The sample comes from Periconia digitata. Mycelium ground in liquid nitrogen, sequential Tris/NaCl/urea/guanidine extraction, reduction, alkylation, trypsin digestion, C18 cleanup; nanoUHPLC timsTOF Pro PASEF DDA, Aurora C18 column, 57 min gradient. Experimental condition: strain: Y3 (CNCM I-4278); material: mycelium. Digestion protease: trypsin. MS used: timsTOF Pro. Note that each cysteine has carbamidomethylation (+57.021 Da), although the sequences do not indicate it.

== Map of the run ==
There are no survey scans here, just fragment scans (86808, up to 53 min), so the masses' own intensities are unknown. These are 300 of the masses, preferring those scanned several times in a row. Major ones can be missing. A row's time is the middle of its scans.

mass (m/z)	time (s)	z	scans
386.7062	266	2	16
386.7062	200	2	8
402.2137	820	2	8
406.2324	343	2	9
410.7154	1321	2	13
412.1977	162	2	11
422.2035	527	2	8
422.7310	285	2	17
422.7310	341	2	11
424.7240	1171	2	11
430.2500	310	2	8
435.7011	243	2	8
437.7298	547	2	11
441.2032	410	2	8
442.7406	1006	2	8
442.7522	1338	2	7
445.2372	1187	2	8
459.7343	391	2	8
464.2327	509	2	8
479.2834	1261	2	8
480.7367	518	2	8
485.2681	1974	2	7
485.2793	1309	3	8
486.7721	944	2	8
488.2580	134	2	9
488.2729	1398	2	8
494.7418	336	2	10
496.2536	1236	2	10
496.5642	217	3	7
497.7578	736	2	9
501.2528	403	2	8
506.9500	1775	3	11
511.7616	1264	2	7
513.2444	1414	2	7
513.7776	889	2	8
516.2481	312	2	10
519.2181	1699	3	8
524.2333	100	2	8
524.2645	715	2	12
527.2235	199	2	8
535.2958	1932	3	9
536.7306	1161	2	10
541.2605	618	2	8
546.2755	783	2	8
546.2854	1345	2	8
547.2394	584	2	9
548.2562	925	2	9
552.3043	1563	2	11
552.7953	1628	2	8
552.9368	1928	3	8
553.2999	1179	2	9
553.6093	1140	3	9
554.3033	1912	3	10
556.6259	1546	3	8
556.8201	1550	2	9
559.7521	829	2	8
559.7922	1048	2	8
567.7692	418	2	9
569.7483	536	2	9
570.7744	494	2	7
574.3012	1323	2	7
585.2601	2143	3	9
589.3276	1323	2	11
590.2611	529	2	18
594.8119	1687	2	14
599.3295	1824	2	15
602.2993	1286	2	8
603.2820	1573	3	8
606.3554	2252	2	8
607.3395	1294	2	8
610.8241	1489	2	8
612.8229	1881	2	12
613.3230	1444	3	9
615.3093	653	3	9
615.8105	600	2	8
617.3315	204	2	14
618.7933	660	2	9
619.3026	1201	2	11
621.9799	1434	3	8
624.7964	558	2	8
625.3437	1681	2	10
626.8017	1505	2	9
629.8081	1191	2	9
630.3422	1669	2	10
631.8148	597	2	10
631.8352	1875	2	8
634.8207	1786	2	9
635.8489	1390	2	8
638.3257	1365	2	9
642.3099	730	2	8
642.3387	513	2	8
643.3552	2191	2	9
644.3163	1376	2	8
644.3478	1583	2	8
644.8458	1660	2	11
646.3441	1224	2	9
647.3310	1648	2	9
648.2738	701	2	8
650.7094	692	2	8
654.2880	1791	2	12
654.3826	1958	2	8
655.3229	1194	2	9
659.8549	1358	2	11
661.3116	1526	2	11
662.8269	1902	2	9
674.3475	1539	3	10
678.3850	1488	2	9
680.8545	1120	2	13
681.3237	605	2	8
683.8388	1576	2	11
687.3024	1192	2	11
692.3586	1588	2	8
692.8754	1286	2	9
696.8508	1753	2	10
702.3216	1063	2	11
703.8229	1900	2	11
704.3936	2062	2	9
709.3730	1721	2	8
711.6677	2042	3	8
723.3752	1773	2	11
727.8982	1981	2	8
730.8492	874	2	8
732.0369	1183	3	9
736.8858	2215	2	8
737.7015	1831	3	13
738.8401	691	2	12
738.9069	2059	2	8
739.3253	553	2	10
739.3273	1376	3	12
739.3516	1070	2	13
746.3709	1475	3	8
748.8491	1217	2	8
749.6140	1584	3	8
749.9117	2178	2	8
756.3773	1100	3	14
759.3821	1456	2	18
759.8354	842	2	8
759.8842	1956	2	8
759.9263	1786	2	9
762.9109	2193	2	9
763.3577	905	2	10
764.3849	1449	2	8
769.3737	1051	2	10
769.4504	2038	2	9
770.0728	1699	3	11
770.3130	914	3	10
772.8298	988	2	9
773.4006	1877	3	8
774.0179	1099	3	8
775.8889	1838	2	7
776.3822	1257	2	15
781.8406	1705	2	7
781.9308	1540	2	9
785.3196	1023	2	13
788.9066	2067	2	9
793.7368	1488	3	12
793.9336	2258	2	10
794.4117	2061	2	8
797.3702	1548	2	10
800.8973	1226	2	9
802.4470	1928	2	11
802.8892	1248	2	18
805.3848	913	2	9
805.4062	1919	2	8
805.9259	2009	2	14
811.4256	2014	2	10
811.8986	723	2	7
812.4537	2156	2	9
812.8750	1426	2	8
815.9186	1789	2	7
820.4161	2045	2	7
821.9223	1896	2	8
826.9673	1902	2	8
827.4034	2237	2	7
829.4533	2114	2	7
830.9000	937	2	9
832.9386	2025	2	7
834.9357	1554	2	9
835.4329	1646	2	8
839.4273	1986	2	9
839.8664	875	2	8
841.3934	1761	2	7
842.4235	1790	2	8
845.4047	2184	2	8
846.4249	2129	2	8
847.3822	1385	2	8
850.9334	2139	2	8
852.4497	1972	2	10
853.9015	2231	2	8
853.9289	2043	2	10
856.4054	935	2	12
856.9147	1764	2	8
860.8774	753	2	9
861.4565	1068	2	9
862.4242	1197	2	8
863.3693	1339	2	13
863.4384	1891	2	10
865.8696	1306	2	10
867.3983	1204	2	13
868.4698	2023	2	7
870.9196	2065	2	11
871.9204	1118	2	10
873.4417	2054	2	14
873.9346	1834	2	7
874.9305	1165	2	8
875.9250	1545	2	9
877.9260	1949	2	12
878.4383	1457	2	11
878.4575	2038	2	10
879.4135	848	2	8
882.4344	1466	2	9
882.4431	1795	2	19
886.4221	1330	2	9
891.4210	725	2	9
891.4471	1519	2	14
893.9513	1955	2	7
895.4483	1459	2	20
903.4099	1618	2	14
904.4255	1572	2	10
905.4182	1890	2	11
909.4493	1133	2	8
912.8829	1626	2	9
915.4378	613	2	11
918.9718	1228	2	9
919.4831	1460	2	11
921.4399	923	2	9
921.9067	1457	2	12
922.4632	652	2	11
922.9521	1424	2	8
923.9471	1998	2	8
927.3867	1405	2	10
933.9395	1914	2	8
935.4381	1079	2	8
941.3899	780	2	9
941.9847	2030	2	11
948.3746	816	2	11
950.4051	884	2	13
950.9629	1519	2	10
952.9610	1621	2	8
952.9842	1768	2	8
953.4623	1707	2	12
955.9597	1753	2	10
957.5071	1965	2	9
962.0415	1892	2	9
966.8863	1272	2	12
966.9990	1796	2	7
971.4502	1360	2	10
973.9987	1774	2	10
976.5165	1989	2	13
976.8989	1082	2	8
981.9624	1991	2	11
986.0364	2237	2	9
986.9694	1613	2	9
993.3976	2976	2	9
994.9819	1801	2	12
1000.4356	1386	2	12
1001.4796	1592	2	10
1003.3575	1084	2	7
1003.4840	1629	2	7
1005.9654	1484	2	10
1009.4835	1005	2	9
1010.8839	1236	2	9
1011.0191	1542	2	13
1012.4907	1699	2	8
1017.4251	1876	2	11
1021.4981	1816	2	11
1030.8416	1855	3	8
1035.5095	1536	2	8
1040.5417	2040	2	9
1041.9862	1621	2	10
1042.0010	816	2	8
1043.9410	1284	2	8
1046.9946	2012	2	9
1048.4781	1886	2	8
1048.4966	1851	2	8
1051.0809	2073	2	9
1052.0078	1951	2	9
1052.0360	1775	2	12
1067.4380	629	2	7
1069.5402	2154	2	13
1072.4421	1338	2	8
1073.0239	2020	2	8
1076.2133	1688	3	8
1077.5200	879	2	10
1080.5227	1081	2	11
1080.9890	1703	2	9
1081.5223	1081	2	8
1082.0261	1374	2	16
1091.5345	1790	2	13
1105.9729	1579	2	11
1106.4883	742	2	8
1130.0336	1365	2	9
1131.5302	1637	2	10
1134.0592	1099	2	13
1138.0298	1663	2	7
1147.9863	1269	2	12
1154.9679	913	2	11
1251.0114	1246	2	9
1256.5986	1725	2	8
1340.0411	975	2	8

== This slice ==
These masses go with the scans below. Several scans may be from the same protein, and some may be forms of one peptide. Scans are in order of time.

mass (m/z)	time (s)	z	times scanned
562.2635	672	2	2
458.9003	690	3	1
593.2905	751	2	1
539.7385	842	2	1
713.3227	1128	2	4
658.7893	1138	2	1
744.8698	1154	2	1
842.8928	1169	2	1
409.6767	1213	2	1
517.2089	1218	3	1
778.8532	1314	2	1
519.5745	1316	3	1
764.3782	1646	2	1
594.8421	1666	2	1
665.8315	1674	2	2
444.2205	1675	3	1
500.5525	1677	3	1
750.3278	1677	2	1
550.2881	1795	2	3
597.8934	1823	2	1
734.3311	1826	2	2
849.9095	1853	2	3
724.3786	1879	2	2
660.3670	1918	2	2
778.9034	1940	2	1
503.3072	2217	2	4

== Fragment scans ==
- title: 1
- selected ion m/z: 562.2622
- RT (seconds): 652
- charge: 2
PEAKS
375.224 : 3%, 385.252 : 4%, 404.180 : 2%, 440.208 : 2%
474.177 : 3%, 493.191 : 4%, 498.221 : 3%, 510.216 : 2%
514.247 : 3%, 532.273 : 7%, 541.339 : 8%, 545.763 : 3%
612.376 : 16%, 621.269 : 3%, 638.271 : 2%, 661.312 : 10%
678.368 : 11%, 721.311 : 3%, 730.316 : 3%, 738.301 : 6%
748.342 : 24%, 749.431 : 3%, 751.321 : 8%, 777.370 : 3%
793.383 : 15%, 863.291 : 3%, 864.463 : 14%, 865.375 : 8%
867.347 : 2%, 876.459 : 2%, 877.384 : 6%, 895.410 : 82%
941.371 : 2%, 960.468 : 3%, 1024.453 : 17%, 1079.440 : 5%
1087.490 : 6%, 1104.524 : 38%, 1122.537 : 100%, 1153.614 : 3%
Putative IDs:
1) VEFSEEQQK, probability 99%
Fragment ions: y7 (895.410) | y6 (748.342) | y8 (1024.453) | y5 (661.312) | y4 (532.273) | int. EFSE (493.191) | int. SEEQ (474.177)

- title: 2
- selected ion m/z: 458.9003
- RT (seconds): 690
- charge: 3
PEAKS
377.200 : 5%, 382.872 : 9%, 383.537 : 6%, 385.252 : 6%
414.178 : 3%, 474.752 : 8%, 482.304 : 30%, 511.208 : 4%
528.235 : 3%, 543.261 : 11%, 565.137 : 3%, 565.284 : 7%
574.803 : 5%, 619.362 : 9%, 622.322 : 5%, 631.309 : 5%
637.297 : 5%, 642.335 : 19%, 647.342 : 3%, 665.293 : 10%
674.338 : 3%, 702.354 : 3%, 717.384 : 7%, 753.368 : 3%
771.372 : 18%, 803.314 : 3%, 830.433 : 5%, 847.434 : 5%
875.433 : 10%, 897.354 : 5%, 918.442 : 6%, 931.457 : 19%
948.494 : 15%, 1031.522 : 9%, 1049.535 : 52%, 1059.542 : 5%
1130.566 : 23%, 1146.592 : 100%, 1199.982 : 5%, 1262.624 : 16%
Putative IDs:
1) IDPTTNNHPIPR, probability 99%
Fragment ions: y10 (1146.592) | y9 (1049.535) | y4 (482.304) | y8-17 (931.457) | y8 (948.494) | int. PTTNNH (665.293) | y9-18 (1031.522) | y5 (619.362) | y8^2 (474.752) | y10-17^2 (565.284) | y3 (385.252) | y11^2 (631.309) | int. PTTNN (528.235)

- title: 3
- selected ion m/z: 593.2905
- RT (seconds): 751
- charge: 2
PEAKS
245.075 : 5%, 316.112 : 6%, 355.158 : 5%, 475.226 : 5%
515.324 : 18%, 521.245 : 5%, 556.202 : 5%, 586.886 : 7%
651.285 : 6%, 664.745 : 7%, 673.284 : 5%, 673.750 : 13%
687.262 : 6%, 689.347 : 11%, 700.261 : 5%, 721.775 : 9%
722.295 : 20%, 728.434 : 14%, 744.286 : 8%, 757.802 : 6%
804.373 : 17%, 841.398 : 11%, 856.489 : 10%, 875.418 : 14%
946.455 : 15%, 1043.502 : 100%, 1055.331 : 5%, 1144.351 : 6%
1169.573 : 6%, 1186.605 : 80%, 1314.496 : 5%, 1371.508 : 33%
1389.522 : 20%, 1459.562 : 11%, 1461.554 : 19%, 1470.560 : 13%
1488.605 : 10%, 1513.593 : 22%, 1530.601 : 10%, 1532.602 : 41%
Putative IDs:
1) AAPAADTLGAGDR, probability 99%
Fragment ions: y11 (1043.502) | y8 (804.373) | y10 (946.455) | y9 (875.418) | y7 (689.347) | int. PAAD (355.158) | y5 (475.226)

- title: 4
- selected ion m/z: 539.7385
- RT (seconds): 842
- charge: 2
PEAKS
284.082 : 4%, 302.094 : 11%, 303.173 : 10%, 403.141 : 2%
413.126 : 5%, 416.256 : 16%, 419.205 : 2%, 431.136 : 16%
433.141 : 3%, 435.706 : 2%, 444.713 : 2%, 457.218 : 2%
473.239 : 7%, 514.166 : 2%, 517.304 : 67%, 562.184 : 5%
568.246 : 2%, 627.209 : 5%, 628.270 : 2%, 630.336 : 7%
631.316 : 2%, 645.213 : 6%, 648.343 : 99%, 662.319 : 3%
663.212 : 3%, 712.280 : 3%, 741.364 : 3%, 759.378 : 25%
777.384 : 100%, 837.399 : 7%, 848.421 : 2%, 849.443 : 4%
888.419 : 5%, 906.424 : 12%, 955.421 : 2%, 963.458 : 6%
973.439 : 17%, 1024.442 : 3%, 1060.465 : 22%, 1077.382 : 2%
Putative IDs:
1) DGEEMTIQR, probability 99%
Fragment ions: y6 (777.384) | y5 (648.343) | y4 (517.304) | y6-18 (759.378) | y3 (416.256) | b4 (431.136) | y7 (906.424) | b3 (302.094) | y2 (303.173) | y5-18 (630.336) | b6-18 (645.213) | b4-18 (413.126) | y7-18 (888.419) | b3-18 (284.082) | y5-17 (631.316) | y7-18^2 (444.713) | a4 (403.141)

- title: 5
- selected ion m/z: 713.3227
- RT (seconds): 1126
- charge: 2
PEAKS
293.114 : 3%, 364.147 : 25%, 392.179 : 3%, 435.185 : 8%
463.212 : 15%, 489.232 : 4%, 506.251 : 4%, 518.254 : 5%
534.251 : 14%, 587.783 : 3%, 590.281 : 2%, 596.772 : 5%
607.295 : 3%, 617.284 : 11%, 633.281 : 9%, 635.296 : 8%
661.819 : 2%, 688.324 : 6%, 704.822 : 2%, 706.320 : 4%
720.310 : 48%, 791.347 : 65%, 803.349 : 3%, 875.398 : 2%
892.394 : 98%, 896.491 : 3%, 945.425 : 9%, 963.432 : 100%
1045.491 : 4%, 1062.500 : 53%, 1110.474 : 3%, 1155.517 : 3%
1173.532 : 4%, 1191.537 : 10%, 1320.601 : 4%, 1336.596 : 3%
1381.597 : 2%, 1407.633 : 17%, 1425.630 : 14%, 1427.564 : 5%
Putative IDs:
1) AYEVATASDDDLR, probability 99%
Fragment ions: y9 (963.432) | y8 (892.394) | y7 (791.347) | y10 (1062.500) | y6 (720.310) | b3 (364.147) | b4 (463.212) | b5 (534.251) | prec (1425.630) | b6-18 (617.284) | y11 (1191.537) | y5 (633.281) | y9-18 (945.425) | b6 (635.296) | b7-18 (688.324) | y4 (518.254) | y11-18 (1173.532) | int. YEV (392.179) | y12-18 (1336.596)

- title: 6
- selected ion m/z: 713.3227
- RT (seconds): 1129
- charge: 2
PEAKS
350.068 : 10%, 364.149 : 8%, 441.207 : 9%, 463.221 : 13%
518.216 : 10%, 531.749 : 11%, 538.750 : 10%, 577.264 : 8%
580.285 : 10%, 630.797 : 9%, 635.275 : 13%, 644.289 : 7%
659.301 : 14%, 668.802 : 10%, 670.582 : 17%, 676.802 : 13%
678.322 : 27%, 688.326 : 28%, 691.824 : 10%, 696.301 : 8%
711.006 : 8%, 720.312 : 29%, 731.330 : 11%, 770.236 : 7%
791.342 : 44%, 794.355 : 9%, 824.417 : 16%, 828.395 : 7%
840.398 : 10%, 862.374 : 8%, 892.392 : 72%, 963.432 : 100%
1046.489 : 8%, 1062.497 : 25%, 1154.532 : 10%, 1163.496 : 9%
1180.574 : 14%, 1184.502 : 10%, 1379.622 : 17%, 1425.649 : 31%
The same precursor as scan 5 and at about the same time. Shared peaks include scan 5's b3, b4, y6, y7, y8, y9 and y10.
Putative IDs:
1) AYEVATASDDDLR, probability 90%
Fragment ions: y9 (963.432) | y8 (892.392) | y7 (791.342) | y6 (720.312) | b7-18 (688.326) | y10 (1062.497) | b4 (463.221) | y10^2 (531.749) | y12-18^2 (668.802) | b3 (364.149)

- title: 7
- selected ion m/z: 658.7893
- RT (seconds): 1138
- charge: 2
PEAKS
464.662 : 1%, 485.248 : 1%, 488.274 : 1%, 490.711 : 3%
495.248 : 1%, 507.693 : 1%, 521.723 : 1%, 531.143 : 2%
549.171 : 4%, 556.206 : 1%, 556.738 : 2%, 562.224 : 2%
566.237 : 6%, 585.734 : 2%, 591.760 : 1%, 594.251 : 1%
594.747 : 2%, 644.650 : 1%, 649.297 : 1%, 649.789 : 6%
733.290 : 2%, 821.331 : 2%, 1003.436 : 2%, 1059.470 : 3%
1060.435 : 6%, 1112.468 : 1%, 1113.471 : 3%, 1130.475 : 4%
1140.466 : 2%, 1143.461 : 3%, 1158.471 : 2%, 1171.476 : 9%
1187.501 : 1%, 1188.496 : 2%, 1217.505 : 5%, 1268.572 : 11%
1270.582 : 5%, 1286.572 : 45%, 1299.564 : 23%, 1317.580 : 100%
Putative IDs: no reliable match

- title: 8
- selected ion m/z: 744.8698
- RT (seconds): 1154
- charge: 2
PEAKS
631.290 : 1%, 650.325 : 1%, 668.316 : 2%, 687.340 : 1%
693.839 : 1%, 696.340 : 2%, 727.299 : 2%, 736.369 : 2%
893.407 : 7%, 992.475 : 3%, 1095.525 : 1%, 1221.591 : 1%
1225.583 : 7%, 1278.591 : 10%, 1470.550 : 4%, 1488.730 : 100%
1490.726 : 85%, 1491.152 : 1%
Putative IDs:
1) PIGQTVQDEQAFR, probability 90%
Fragment ions: prec (1488.730) | y11 (1278.591) | y7 (893.407) | y8 (992.475) | y12^2 (696.340) | prec-17^2 (736.369) | y5 (650.325) | y12-18^2 (687.340) | y10 (1221.591) | y11-17^2 (631.290)

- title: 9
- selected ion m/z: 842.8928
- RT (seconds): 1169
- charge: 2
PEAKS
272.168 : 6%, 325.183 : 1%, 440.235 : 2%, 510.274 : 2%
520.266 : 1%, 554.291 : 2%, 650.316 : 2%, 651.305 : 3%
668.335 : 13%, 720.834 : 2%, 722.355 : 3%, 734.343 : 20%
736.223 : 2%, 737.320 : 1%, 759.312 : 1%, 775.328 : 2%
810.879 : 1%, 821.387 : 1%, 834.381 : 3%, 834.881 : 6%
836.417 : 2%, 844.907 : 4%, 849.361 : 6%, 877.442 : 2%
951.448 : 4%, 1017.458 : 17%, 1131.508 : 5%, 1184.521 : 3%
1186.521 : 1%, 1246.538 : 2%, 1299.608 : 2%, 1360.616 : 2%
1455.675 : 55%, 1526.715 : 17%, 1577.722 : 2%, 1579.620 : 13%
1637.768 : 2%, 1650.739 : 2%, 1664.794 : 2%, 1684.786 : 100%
Putative IDs:
1) SAAPINNPADPSYDPR, probability 90%
Fragment ions: prec (1684.786) | y13 (1455.675) | y6 (734.343) | y9 (1017.458) | y14 (1526.715) | b7 (668.335) | y2 (272.168) | y7 (849.361) | y10 (1131.508) | b10 (951.448) | b7-17 (651.305) | prec-17^2 (834.381) | b9 (836.417) | b6 (554.291) | b7-18 (650.316) | int. PIN (325.183)

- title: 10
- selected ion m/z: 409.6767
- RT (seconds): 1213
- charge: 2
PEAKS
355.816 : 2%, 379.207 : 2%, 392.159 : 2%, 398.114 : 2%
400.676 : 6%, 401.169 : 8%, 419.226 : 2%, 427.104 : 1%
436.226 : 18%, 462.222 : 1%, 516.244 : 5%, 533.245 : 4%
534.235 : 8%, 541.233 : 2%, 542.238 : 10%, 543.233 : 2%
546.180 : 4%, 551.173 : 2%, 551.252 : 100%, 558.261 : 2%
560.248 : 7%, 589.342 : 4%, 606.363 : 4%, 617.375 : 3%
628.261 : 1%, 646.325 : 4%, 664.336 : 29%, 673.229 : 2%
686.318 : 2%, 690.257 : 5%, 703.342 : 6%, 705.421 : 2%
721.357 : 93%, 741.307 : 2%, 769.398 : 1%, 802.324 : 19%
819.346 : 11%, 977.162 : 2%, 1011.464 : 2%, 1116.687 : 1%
Putative IDs: unassigned

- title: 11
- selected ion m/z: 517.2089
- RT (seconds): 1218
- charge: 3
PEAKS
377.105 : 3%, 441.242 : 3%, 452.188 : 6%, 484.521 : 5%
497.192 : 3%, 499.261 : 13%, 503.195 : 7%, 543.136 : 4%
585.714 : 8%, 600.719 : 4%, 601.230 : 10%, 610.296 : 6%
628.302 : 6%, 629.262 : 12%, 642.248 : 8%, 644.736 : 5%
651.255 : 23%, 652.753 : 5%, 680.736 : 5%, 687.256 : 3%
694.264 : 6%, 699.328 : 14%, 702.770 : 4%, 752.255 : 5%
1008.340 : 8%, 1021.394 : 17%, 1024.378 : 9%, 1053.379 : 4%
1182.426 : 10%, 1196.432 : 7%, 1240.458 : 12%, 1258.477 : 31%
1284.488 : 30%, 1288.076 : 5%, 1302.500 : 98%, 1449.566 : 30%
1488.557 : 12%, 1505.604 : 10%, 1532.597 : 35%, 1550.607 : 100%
Putative IDs: no peptide assigned

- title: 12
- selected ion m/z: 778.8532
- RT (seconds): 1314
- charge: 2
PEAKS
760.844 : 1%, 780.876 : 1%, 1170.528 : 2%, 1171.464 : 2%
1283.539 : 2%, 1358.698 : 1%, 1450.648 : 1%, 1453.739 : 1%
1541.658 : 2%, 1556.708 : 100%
Putative IDs:
1) GDTISHDDVDDLVR, probability 60%
2) something unlisted, probability 40%
Fragment ions: b12 (1283.539) | y10 (1170.528)

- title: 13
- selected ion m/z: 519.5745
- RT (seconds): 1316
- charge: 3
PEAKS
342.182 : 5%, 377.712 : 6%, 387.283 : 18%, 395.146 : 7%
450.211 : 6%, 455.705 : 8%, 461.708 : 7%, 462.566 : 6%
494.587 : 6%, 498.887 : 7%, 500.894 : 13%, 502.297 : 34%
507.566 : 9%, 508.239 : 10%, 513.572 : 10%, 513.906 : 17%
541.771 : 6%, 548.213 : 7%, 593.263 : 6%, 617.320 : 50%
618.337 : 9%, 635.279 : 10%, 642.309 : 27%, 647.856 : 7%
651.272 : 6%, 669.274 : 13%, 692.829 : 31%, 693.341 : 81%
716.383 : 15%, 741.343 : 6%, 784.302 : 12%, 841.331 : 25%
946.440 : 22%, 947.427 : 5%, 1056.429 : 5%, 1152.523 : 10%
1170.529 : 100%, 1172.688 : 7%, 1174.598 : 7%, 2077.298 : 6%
Putative IDs:
1) GDTISHDDVDDLVR, probability 99%
Fragment ions: y10 (1170.529) | y5 (617.320) | y4 (502.297) | y12^2 (692.829) | y11^2 (642.309) | b8 (841.331) | y8 (946.440) | prec-17^3 (513.906) | y6 (716.383) | y10-18 (1152.523) | prec-18^3 (513.572) | b6-18 (593.263) | y13-18^2 (741.343)

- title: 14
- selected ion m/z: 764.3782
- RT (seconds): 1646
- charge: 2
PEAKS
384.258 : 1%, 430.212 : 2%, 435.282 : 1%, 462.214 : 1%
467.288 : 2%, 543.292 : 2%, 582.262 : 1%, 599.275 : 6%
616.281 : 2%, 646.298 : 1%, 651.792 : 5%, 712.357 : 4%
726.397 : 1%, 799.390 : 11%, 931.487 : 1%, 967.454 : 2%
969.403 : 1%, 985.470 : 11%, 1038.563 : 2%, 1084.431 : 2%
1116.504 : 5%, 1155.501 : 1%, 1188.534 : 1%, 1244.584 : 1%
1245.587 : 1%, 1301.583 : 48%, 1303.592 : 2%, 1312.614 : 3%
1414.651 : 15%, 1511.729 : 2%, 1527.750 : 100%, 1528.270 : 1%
Putative IDs:
1) IIGGAMWSLHEDAK, probability 99%
Fragment ions: prec (1527.750) | y12 (1301.583) | y13 (1414.651) | y7 (799.390) | y8 (985.470) | y5 (599.275) | y9 (1116.504) | y6 (712.357) | b6 (543.292) | y8-18 (967.454) | y4 (462.214)

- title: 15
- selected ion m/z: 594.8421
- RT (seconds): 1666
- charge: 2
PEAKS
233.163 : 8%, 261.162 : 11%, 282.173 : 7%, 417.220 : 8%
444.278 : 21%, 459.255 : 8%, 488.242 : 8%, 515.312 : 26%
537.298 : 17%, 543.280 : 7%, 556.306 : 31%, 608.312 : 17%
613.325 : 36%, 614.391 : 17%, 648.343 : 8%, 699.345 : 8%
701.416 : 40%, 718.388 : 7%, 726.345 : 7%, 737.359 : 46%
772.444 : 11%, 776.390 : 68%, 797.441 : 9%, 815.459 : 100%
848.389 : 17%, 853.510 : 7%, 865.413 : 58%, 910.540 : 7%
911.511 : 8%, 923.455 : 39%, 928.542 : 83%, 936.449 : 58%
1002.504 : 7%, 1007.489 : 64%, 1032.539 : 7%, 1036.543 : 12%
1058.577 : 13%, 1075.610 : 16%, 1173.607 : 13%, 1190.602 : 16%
Putative IDs:
1) IFINSVAPTVK, probability 99%
Fragment ions: y8 (815.459) | y9 (928.542) | y7 (701.416) | y5 (515.312) | y4 (444.278) | y6 (614.391) | y10 (1075.610) | y10-17 (1058.577) | b2 (261.162) | y8-18 (797.441) | y9-17 (911.511) | a2 (233.163) | y9-18 (910.540)

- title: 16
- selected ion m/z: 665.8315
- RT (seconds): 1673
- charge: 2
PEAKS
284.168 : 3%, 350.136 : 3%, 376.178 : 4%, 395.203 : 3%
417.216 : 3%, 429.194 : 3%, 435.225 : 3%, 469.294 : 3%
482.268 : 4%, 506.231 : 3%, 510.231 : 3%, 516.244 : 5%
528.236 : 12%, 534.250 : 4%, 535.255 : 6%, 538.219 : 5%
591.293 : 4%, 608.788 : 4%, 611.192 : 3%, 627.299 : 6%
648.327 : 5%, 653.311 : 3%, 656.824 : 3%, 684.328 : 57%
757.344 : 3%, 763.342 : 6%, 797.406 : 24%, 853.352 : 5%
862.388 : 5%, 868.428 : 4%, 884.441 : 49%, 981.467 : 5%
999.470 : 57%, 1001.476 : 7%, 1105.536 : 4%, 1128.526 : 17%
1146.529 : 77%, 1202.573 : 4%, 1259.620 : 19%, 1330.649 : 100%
Putative IDs:
1) ALFDSLGVDEHK, probability 99%
Fragment ions: prec (1330.649) | y10 (1146.529) | y9 (999.470) | y6 (684.328) | y8 (884.441) | y7 (797.406) | y11 (1259.620) | y10-18 (1128.526) | y4 (528.236) | y5 (627.299) | b5-18 (516.244) | y9-18 (981.467) | b5 (534.250) | prec-18^2 (656.824) | y2 (284.168) | y3-18 (395.203) | y4-18 (510.231)

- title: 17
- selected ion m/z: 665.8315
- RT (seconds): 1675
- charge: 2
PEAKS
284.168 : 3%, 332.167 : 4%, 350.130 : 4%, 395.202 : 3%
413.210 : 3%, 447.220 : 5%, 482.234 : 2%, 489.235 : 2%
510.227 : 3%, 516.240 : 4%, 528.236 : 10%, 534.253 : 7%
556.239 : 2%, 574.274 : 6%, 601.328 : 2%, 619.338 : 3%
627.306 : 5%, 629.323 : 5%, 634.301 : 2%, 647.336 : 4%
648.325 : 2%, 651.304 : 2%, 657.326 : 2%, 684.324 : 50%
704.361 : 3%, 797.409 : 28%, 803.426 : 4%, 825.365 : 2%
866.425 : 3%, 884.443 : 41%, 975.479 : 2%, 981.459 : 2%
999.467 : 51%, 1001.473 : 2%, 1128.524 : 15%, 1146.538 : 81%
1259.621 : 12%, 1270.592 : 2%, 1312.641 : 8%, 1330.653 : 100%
The same precursor as scan 16 and at about the same time. Shared peaks include that scan's y4, y5, y6, y7, y8, y9, y10 and y11.
Putative IDs:
1) ALFDSLGVDEHK, probability 99%
Fragment ions: prec (1330.653) | y10 (1146.538) | y9 (999.467) | y6 (684.324) | y8 (884.443) | y7 (797.409) | y10-18 (1128.524) | y11 (1259.621) | y4 (528.236) | b5 (534.253) | y5 (627.306) | b6-18 (629.323) | b4 (447.220) | b8 (803.426) | b5-18 (516.240) | b6 (647.336) | int. FDS (350.130) | y3 (413.210) | a6 (619.338) | y3-18 (395.202) | y2 (284.168) | y8-18 (866.425) | y4-18 (510.227) | b7 (704.361) | y9-18 (981.459) | prec-17^2 (657.326)

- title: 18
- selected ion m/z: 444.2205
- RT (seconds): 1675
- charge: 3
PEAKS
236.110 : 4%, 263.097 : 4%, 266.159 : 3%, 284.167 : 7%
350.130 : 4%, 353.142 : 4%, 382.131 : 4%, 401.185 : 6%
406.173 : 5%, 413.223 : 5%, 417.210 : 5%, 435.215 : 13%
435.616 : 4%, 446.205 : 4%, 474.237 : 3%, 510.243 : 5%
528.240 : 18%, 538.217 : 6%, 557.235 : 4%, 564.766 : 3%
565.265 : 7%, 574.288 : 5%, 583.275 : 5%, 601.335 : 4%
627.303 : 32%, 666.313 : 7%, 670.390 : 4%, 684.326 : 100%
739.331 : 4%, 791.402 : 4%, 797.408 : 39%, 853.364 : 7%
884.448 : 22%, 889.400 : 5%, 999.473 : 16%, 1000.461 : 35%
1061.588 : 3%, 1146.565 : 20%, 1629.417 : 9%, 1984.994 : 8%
Same neutral mass as scan 16, at another charge and at about the same time. Recurring here: scan 16's y2, y4, y5, y6, y7, y8 and y9.
Putative IDs:
1) ALFDSLGVDEHK, probability 99%
Fragment ions: y6 (684.326) | y7 (797.408) | y5 (627.303) | y8 (884.448) | y10 (1146.565) | y4 (528.240) | y9 (999.473) | y6-18 (666.313) | y10-17^2 (565.265) | y2 (284.167) | int. FDS (350.130) | int. DEH (382.131) | y2-18 (266.159) | y10-18^2 (564.766)

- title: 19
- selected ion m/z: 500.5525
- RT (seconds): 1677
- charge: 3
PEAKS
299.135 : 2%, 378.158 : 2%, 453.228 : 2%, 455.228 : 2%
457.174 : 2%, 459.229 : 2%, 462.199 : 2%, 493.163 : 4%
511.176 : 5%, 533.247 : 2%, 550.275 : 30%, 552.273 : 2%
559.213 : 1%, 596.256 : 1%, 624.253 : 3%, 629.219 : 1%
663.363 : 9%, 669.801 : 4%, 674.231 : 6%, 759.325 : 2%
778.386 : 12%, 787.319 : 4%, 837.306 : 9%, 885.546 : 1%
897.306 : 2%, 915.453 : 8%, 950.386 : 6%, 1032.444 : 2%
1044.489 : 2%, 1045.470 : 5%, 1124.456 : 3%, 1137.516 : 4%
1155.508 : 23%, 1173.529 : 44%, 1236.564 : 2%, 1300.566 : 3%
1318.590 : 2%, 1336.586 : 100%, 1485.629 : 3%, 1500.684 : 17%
Putative IDs:
1) YYEEHDLPFMR, probability 99%
Fragment ions: y10 (1336.586) | y9 (1173.529) | y4 (550.275) | y9-18 (1155.508) | y6 (778.386) | y5 (663.363) | b6 (837.306) | y7 (915.453) | b7 (950.386) | int. EEHD (511.176) | y8 (1044.489) | a2 (299.135) | y3 (453.228) | y10-18 (1318.590) | y4-17 (533.247) | int. YEEH (559.213)

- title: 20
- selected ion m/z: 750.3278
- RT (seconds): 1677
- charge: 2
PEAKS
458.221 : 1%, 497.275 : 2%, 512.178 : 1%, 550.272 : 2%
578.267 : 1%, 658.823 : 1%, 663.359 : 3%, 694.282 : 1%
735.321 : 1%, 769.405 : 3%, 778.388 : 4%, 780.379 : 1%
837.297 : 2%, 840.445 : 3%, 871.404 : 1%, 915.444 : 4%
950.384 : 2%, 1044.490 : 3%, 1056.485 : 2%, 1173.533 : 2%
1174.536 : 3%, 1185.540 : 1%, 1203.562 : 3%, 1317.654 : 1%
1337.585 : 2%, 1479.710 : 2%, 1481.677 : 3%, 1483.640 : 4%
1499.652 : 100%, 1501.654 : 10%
Same neutral mass as scan 19, at another charge and at about the same time. The peaks in common include that scan's b6, b7, y4, y5, y6, y7, y8 and y9.
Putative IDs:
1) YYEEHDLPFMR, probability 90%
Fragment ions: prec (1499.652) | y7 (915.444) | y6 (778.388) | y8 (1044.490) | y5 (663.359) | y4 (550.272) | b6 (837.297) | b7 (950.384) | y9 (1173.533) | y7^2 (458.221) | y9-18^2 (578.267)

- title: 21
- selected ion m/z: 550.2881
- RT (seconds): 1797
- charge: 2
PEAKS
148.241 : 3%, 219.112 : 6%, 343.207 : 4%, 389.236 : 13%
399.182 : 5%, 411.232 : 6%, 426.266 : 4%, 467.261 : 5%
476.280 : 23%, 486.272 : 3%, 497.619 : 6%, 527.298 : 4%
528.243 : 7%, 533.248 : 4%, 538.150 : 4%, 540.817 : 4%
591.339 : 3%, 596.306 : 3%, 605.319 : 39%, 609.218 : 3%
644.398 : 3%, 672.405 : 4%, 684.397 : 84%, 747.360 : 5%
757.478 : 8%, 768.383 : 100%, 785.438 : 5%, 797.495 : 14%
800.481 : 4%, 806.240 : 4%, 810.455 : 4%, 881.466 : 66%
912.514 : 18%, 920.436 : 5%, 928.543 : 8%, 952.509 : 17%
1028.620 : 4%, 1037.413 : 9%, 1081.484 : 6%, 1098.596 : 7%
Putative IDs: unknown

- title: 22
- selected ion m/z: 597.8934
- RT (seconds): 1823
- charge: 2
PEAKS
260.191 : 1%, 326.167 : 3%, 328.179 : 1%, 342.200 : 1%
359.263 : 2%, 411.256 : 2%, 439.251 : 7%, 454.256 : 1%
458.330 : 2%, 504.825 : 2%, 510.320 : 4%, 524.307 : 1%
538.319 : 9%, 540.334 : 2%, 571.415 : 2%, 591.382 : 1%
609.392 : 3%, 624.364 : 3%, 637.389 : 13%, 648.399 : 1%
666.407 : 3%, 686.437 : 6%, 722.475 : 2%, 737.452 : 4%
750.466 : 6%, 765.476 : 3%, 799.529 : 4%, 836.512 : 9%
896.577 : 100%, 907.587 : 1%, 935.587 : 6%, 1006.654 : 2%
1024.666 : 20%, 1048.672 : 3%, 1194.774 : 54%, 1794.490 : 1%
Putative IDs: unassigned

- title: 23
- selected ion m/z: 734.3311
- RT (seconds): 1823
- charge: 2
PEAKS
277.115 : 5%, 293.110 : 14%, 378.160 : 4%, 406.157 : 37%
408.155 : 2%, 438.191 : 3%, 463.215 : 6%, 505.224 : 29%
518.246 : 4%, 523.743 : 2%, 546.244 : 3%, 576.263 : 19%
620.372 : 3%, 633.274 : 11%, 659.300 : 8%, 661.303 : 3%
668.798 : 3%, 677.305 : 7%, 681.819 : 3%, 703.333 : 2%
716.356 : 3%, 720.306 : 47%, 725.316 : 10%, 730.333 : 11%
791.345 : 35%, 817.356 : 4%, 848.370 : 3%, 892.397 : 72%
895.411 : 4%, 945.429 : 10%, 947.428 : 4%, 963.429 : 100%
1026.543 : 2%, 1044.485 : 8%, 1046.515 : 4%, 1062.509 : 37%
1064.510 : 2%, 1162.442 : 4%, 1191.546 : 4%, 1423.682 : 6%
Against scan 5, this peptide measures about 42.02 Da heavier. The peaks in common include scan 5's y4, y5, y6, y7, y8, y9, y10 and y11. Moved by the same mass: scan 5's b3 to 406.157, b4 to 505.224, b5 to 576.263, b6 to 677.305.
Putative IDs:
1) (ac)-AYEVATASDDDLR, probability 99%
Fragment ions: y9 (963.429) | y8 (892.397) | y6 (720.306) | y10 (1062.509) | b3 (406.157) | y7 (791.345) | b4 (505.224) | b5 (576.263) | int. YE (293.110) | b7-18 (730.333) | y5 (633.274) | prec-18^2 (725.316) | y9-18 (945.429) | y10-18 (1044.485) | b6-18 (659.300) | b6 (677.305) | int. YEVA (463.215) | b2 (277.115) | b11-18 (1162.442) | a3 (378.160) | b8-18 (817.356) | y11 (1191.546) | y4 (518.246) | y8-17^2 (438.191) | y12-18^2 (668.798)

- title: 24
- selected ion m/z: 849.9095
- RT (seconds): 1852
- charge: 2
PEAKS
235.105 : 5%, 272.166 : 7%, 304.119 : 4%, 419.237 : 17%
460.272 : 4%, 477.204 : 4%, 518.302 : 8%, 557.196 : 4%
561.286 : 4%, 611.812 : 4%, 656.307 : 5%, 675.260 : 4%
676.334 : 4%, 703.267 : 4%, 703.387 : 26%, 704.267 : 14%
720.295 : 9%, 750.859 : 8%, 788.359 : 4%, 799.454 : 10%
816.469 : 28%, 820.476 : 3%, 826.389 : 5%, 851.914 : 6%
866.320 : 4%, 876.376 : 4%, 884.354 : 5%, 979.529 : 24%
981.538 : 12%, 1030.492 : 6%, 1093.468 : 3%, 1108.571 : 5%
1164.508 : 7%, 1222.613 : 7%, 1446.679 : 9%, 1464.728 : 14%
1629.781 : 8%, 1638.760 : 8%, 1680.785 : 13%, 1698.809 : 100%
Putative IDs:
1) AYGGQNEYINAVFPR, probability 99%
Fragment ions: prec (1698.809) | y7 (816.469) | y6 (703.387) | y8 (979.529) | y3 (419.237) | y13 (1464.728) | y7-17 (799.454) | y13-18 (1446.679) | b7 (720.295) | y4 (518.302) | y10 (1222.613) | b11-17 (1164.508) | y2 (272.166) | b2 (235.105) | y9 (1108.571) | b8-17 (866.320) | y10^2 (611.812) | b7-17 (703.267) | b5 (477.204) | b10-17 (1093.468)

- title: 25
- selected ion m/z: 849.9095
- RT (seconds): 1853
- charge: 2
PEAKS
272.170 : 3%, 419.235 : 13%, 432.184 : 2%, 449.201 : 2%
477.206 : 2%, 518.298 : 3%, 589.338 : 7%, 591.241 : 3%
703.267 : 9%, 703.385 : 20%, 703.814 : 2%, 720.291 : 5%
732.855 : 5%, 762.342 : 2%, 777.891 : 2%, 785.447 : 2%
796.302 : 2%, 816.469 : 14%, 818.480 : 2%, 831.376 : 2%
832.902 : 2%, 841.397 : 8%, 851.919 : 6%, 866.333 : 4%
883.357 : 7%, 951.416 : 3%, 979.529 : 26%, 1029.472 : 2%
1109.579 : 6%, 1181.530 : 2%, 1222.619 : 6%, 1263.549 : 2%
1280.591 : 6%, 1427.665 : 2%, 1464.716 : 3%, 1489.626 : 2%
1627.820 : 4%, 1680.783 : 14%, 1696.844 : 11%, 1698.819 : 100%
The same precursor as scan 24 and at about the same time. The peaks in common include scan 24's y2, y3, y4, y6, y7, y8, y10 and y13.
Putative IDs:
1) AYGGQNEYINAVFPR, probability 99%
Fragment ions: prec (1698.819) | y8 (979.529) | y6 (703.385) | y7 (816.469) | y3 (419.235) | b7-17 (703.267) | prec-17^2 (841.397) | y5 (589.338) | b8 (883.357) | y10 (1222.619) | b12 (1280.591) | y13^2 (732.855) | b7 (720.291) | b8-17 (866.333) | b6 (591.241) | y13 (1464.716) | y4 (518.298) | y2 (272.170) | b13 (1427.665) | b11 (1181.530) | b12-17 (1263.549) | b5 (477.206)

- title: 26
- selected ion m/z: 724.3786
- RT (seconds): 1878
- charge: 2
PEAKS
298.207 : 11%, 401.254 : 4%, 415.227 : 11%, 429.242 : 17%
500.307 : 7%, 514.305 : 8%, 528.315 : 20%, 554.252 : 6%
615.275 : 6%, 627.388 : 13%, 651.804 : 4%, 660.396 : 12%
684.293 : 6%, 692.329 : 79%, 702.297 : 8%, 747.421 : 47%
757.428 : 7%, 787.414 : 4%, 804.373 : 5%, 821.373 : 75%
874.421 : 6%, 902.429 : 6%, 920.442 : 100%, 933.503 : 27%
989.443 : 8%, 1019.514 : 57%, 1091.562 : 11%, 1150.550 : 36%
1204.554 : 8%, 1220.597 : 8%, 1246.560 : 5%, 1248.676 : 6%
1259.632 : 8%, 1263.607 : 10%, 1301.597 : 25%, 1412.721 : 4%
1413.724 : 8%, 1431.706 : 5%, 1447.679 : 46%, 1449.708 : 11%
Putative IDs:
1) LAIMVVEPEYQR, probability 90%
Fragment ions: y7 (920.442) | y5 (692.329) | y6 (821.373) | y8 (1019.514) | y9 (1150.550) | b5 (528.315) | b4 (429.242) | b6 (627.388) | b3 (298.207) | y10 (1263.607) | y7-18 (902.429) | a4 (401.254)

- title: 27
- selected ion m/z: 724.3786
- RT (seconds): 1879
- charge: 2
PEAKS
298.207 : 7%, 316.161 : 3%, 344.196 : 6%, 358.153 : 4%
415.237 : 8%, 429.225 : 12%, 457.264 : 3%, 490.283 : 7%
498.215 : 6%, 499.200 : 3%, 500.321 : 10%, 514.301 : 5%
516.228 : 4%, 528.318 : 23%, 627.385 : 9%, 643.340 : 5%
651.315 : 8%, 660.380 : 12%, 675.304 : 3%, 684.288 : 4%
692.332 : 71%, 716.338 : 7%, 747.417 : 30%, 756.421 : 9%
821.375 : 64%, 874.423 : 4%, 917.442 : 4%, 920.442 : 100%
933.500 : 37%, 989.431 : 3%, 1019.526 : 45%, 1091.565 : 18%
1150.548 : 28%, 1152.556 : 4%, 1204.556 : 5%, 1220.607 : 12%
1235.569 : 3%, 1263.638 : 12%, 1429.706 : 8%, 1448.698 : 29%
Same precursor as scan 26 and at about the same time. Recurring here: that scan's b3, b5, b6, y5, y6, y7 and y9.
Putative IDs:
1) LAIMVVEPEYQR, probability 99%
Fragment ions: y7 (920.442) | y5 (692.332) | y6 (821.375) | y9 (1150.548) | b5 (528.318) | y10 (1263.638) | a5 (500.321) | b7 (756.421) | b6 (627.385) | int. AIMV (415.237) | b3 (298.207) | int. IMV (344.196) | y5-17 (675.304)

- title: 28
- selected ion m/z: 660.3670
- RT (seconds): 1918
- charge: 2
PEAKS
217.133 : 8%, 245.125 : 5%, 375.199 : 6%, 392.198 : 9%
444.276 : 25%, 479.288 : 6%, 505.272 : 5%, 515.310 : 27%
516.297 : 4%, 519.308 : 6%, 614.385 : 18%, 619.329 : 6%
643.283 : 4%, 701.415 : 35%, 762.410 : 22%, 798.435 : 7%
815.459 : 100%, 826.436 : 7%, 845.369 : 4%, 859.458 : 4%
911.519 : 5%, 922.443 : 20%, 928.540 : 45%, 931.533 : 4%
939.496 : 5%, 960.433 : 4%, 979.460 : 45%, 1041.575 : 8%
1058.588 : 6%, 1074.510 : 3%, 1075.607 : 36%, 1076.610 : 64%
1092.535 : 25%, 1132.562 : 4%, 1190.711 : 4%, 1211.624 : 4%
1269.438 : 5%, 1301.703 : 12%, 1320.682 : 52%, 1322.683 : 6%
Compared with scan 15, this peptide measures about 131.05 Da heavier. Shared peaks include scan 15's y4, y5, y6, y7, y8, y9 and y10.
Putative IDs:
1) MIFINSVAPTVK, probability 99%
Fragment ions: y8 (815.459) | y9 (928.540) | y10 (1075.607) | y7 (701.415) | y5 (515.310) | y4 (444.276) | y6 (614.385) | b3 (392.198) | a2 (217.133) | y8-17 (798.435) | b5 (619.329) | int. FIN (375.199) | y10-17 (1058.588) | y9-17 (911.519)

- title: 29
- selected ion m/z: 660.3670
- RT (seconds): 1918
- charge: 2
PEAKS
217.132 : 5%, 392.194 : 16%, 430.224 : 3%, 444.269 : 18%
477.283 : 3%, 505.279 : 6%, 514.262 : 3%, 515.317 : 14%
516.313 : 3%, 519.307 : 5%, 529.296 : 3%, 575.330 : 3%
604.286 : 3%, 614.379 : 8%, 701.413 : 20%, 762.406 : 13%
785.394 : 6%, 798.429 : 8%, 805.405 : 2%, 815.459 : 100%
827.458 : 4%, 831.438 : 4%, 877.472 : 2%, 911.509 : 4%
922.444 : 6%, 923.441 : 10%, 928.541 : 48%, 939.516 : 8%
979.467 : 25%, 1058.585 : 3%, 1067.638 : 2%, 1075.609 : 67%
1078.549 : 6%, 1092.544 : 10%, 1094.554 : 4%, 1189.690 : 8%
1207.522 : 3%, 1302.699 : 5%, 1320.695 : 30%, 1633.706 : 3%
Same precursor as scan 28 and at about the same time. Shared peaks include scan 28's b3, y5, y6, y7, y8, y9 and y10.
Putative IDs:
1) MIFINSVAPTVK, probability 99%
Fragment ions: y8 (815.459) | y10 (1075.609) | y9 (928.541) | y7 (701.413) | b3 (392.194) | y5 (515.317) | y6 (614.379) | y8-17 (798.429) | b4 (505.279) | a2 (217.132) | y9-17 (911.509) | y10-17 (1058.585) | y10-18^2 (529.296) | a4 (477.283)

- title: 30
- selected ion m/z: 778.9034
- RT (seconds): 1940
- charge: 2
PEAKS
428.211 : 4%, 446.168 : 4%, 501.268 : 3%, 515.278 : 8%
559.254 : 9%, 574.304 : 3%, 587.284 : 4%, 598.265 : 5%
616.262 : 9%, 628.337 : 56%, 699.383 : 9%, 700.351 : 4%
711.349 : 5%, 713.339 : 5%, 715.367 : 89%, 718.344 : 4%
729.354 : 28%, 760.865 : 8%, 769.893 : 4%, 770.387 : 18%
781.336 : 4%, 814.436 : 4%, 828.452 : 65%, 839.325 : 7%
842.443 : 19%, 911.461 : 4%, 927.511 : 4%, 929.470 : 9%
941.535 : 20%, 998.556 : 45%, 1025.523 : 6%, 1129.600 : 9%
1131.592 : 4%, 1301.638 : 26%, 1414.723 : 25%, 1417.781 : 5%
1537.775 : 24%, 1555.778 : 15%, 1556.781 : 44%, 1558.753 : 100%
Putative IDs:
1) AAIGDMGLLSPQVER, probability 99%
Fragment ions: y6 (715.367) | y7 (828.452) | y5 (628.337) | y9 (998.556) | b8 (729.354) | y12 (1301.638) | y13 (1414.723) | y8 (941.535) | b9 (842.443) | prec-17^2 (770.387) | b6 (559.254) | y10 (1129.600) | b10 (929.470) | b8-18 (711.349) | b7-18 (598.265) | prec-18^2 (769.893) | b5 (428.211) | b10-18 (911.461)

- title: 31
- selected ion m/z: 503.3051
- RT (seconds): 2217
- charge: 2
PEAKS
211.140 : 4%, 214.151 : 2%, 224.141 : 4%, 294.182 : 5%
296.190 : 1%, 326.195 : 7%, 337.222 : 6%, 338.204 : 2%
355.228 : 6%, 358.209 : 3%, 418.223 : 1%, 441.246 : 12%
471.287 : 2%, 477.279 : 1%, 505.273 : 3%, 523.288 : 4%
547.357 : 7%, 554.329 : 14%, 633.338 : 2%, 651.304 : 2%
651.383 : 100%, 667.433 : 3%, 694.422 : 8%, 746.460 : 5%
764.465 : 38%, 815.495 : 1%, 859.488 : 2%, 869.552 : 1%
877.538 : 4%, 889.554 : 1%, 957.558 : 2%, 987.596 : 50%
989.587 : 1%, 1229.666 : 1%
Putative IDs:
1) QIIPIFFK, probability 99%
Fragment ions: y5 (651.383) | y6 (764.465) | y4 (554.329) | y3 (441.246) | b6-18 (694.422) | y5^2 (326.195) | b5-18 (547.357) | b3 (355.228) | b3-18 (337.222) | y2 (294.182) | y7 (877.538) | b2-18 (224.141) | int. PIF (358.209) | int. PIFF (505.273) | a2 (214.151) | b3-17 (338.204)

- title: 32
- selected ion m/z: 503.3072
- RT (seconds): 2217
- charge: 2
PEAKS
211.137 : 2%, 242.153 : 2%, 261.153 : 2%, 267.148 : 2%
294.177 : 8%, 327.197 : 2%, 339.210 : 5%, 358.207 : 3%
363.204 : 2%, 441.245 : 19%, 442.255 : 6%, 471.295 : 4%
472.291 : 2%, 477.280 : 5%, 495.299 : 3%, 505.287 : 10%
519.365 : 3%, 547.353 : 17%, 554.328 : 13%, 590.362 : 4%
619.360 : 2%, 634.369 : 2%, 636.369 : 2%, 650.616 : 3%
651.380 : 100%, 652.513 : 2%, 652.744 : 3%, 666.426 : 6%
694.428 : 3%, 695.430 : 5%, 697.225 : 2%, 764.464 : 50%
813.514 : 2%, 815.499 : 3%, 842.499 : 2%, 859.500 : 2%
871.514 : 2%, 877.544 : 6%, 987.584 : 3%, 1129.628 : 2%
Same precursor as scan 31 and at about the same time. Recurring here: scan 31's y2, y3, y4, y5, y6 and y7.
Putative IDs:
1) QIIPIFFK, probability 99%
Fragment ions: y5 (651.380) | y6 (764.464) | y3 (441.245) | b5-18 (547.353) | y4 (554.328) | y2 (294.177) | y7 (877.544) | int. IPIF (471.295) | b6-18 (694.428) | int. PIF (358.207) | b7 (859.500)

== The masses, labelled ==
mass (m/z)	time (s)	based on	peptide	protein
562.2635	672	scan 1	VEFSEEQQK	Paf1-domain-containing protein (A0A9W4XQ90)
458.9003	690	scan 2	IDPTTNNHPIPR	Paf1-domain-containing protein (A0A9W4XQ90)
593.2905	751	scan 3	AAPAADTLGAGDR	Uncharacterized protein (A0A9W4U7M6)
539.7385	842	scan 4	DGEEMTIQR	N-acetyltransferase domain-containing protein (A0A9W4UBH5)
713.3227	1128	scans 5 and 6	AYEVATASDDDLR	N-acetyltransferase domain-containing protein (A0A9W4UBH5)
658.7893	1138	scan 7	not assigned	-
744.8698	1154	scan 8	PIGQTVQDEQAFR	Paf1-domain-containing protein (A0A9W4XQ90)
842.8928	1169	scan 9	SAAPINNPADPSYDPR	Paf1-domain-containing protein (A0A9W4XQ90)
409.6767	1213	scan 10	not assigned	-
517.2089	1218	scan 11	not assigned	-
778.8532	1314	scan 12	GDTISHDDVDDLVR (uncertain)	Uncharacterized protein (A0A9W4U7M6), if the peptide is right
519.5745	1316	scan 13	GDTISHDDVDDLVR	Uncharacterized protein (A0A9W4U7M6)
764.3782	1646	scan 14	IIGGAMWSLHEDAK	N-acetyltransferase domain-containing protein (A0A9W4UBH5)
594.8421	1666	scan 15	IFINSVAPTVK	N-acetyltransferase domain-containing protein (A0A9W4UBH5)
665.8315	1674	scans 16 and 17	ALFDSLGVDEHK	N-acetyltransferase domain-containing protein (A0A9W4UBH5)
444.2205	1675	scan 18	ALFDSLGVDEHK	N-acetyltransferase domain-containing protein (A0A9W4UBH5)
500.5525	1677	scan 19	YYEEHDLPFMR	N-acetyltransferase domain-containing protein (A0A9W4UBH5)
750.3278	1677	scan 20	YYEEHDLPFMR	N-acetyltransferase domain-containing protein (A0A9W4UBH5)
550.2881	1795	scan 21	not assigned	-
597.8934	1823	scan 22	not assigned	-
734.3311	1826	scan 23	(ac)-AYEVATASDDDLR	N-acetyltransferase domain-containing protein (A0A9W4UBH5)
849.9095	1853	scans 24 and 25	AYGGQNEYINAVFPR	N-acetyltransferase domain-containing protein (A0A9W4UBH5)
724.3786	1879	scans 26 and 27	LAIMVVEPEYQR	N-acetyltransferase domain-containing protein (A0A9W4UBH5)
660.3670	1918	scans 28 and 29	MIFINSVAPTVK	N-acetyltransferase domain-containing protein (A0A9W4UBH5)
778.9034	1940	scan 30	AAIGDMGLLSPQVER	Uncharacterized protein (A0A9W4U7M6)
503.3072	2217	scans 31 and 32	QIIPIFFK	N-acetyltransferase domain-containing protein (A0A9W4UBH5)

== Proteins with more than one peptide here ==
- Scans 1, 2, 8 and 9: 4 peptides of Paf1-domain-containing protein (PDIGIT_LOCUS13454, A0A9W4XQ90). These scans cover residues 246-261, 269-281, 289-300 and 418-426 of its 460 residues.
- Scans 3, 13 and 30: 3 peptides of Uncharacterized protein (PDIGIT_LOCUS3840, A0A9W4U7M6). These scans cover residues 12-39 and 399-412 of its 543 residues. Scan 12 may belong here too.
- Scans 4, 5, 6, 14, 15, 16, 17, 18, 19, 20, 23, 24, 25, 26, 27, 28, 29, 31 and 32: 10 peptides of N-acetyltransferase domain-containing protein (PDIGIT_LOCUS4919, A0A9W4UBH5). These scans cover residues 2-37, 42-62, 74-87 and 111-145 of its 215 residues.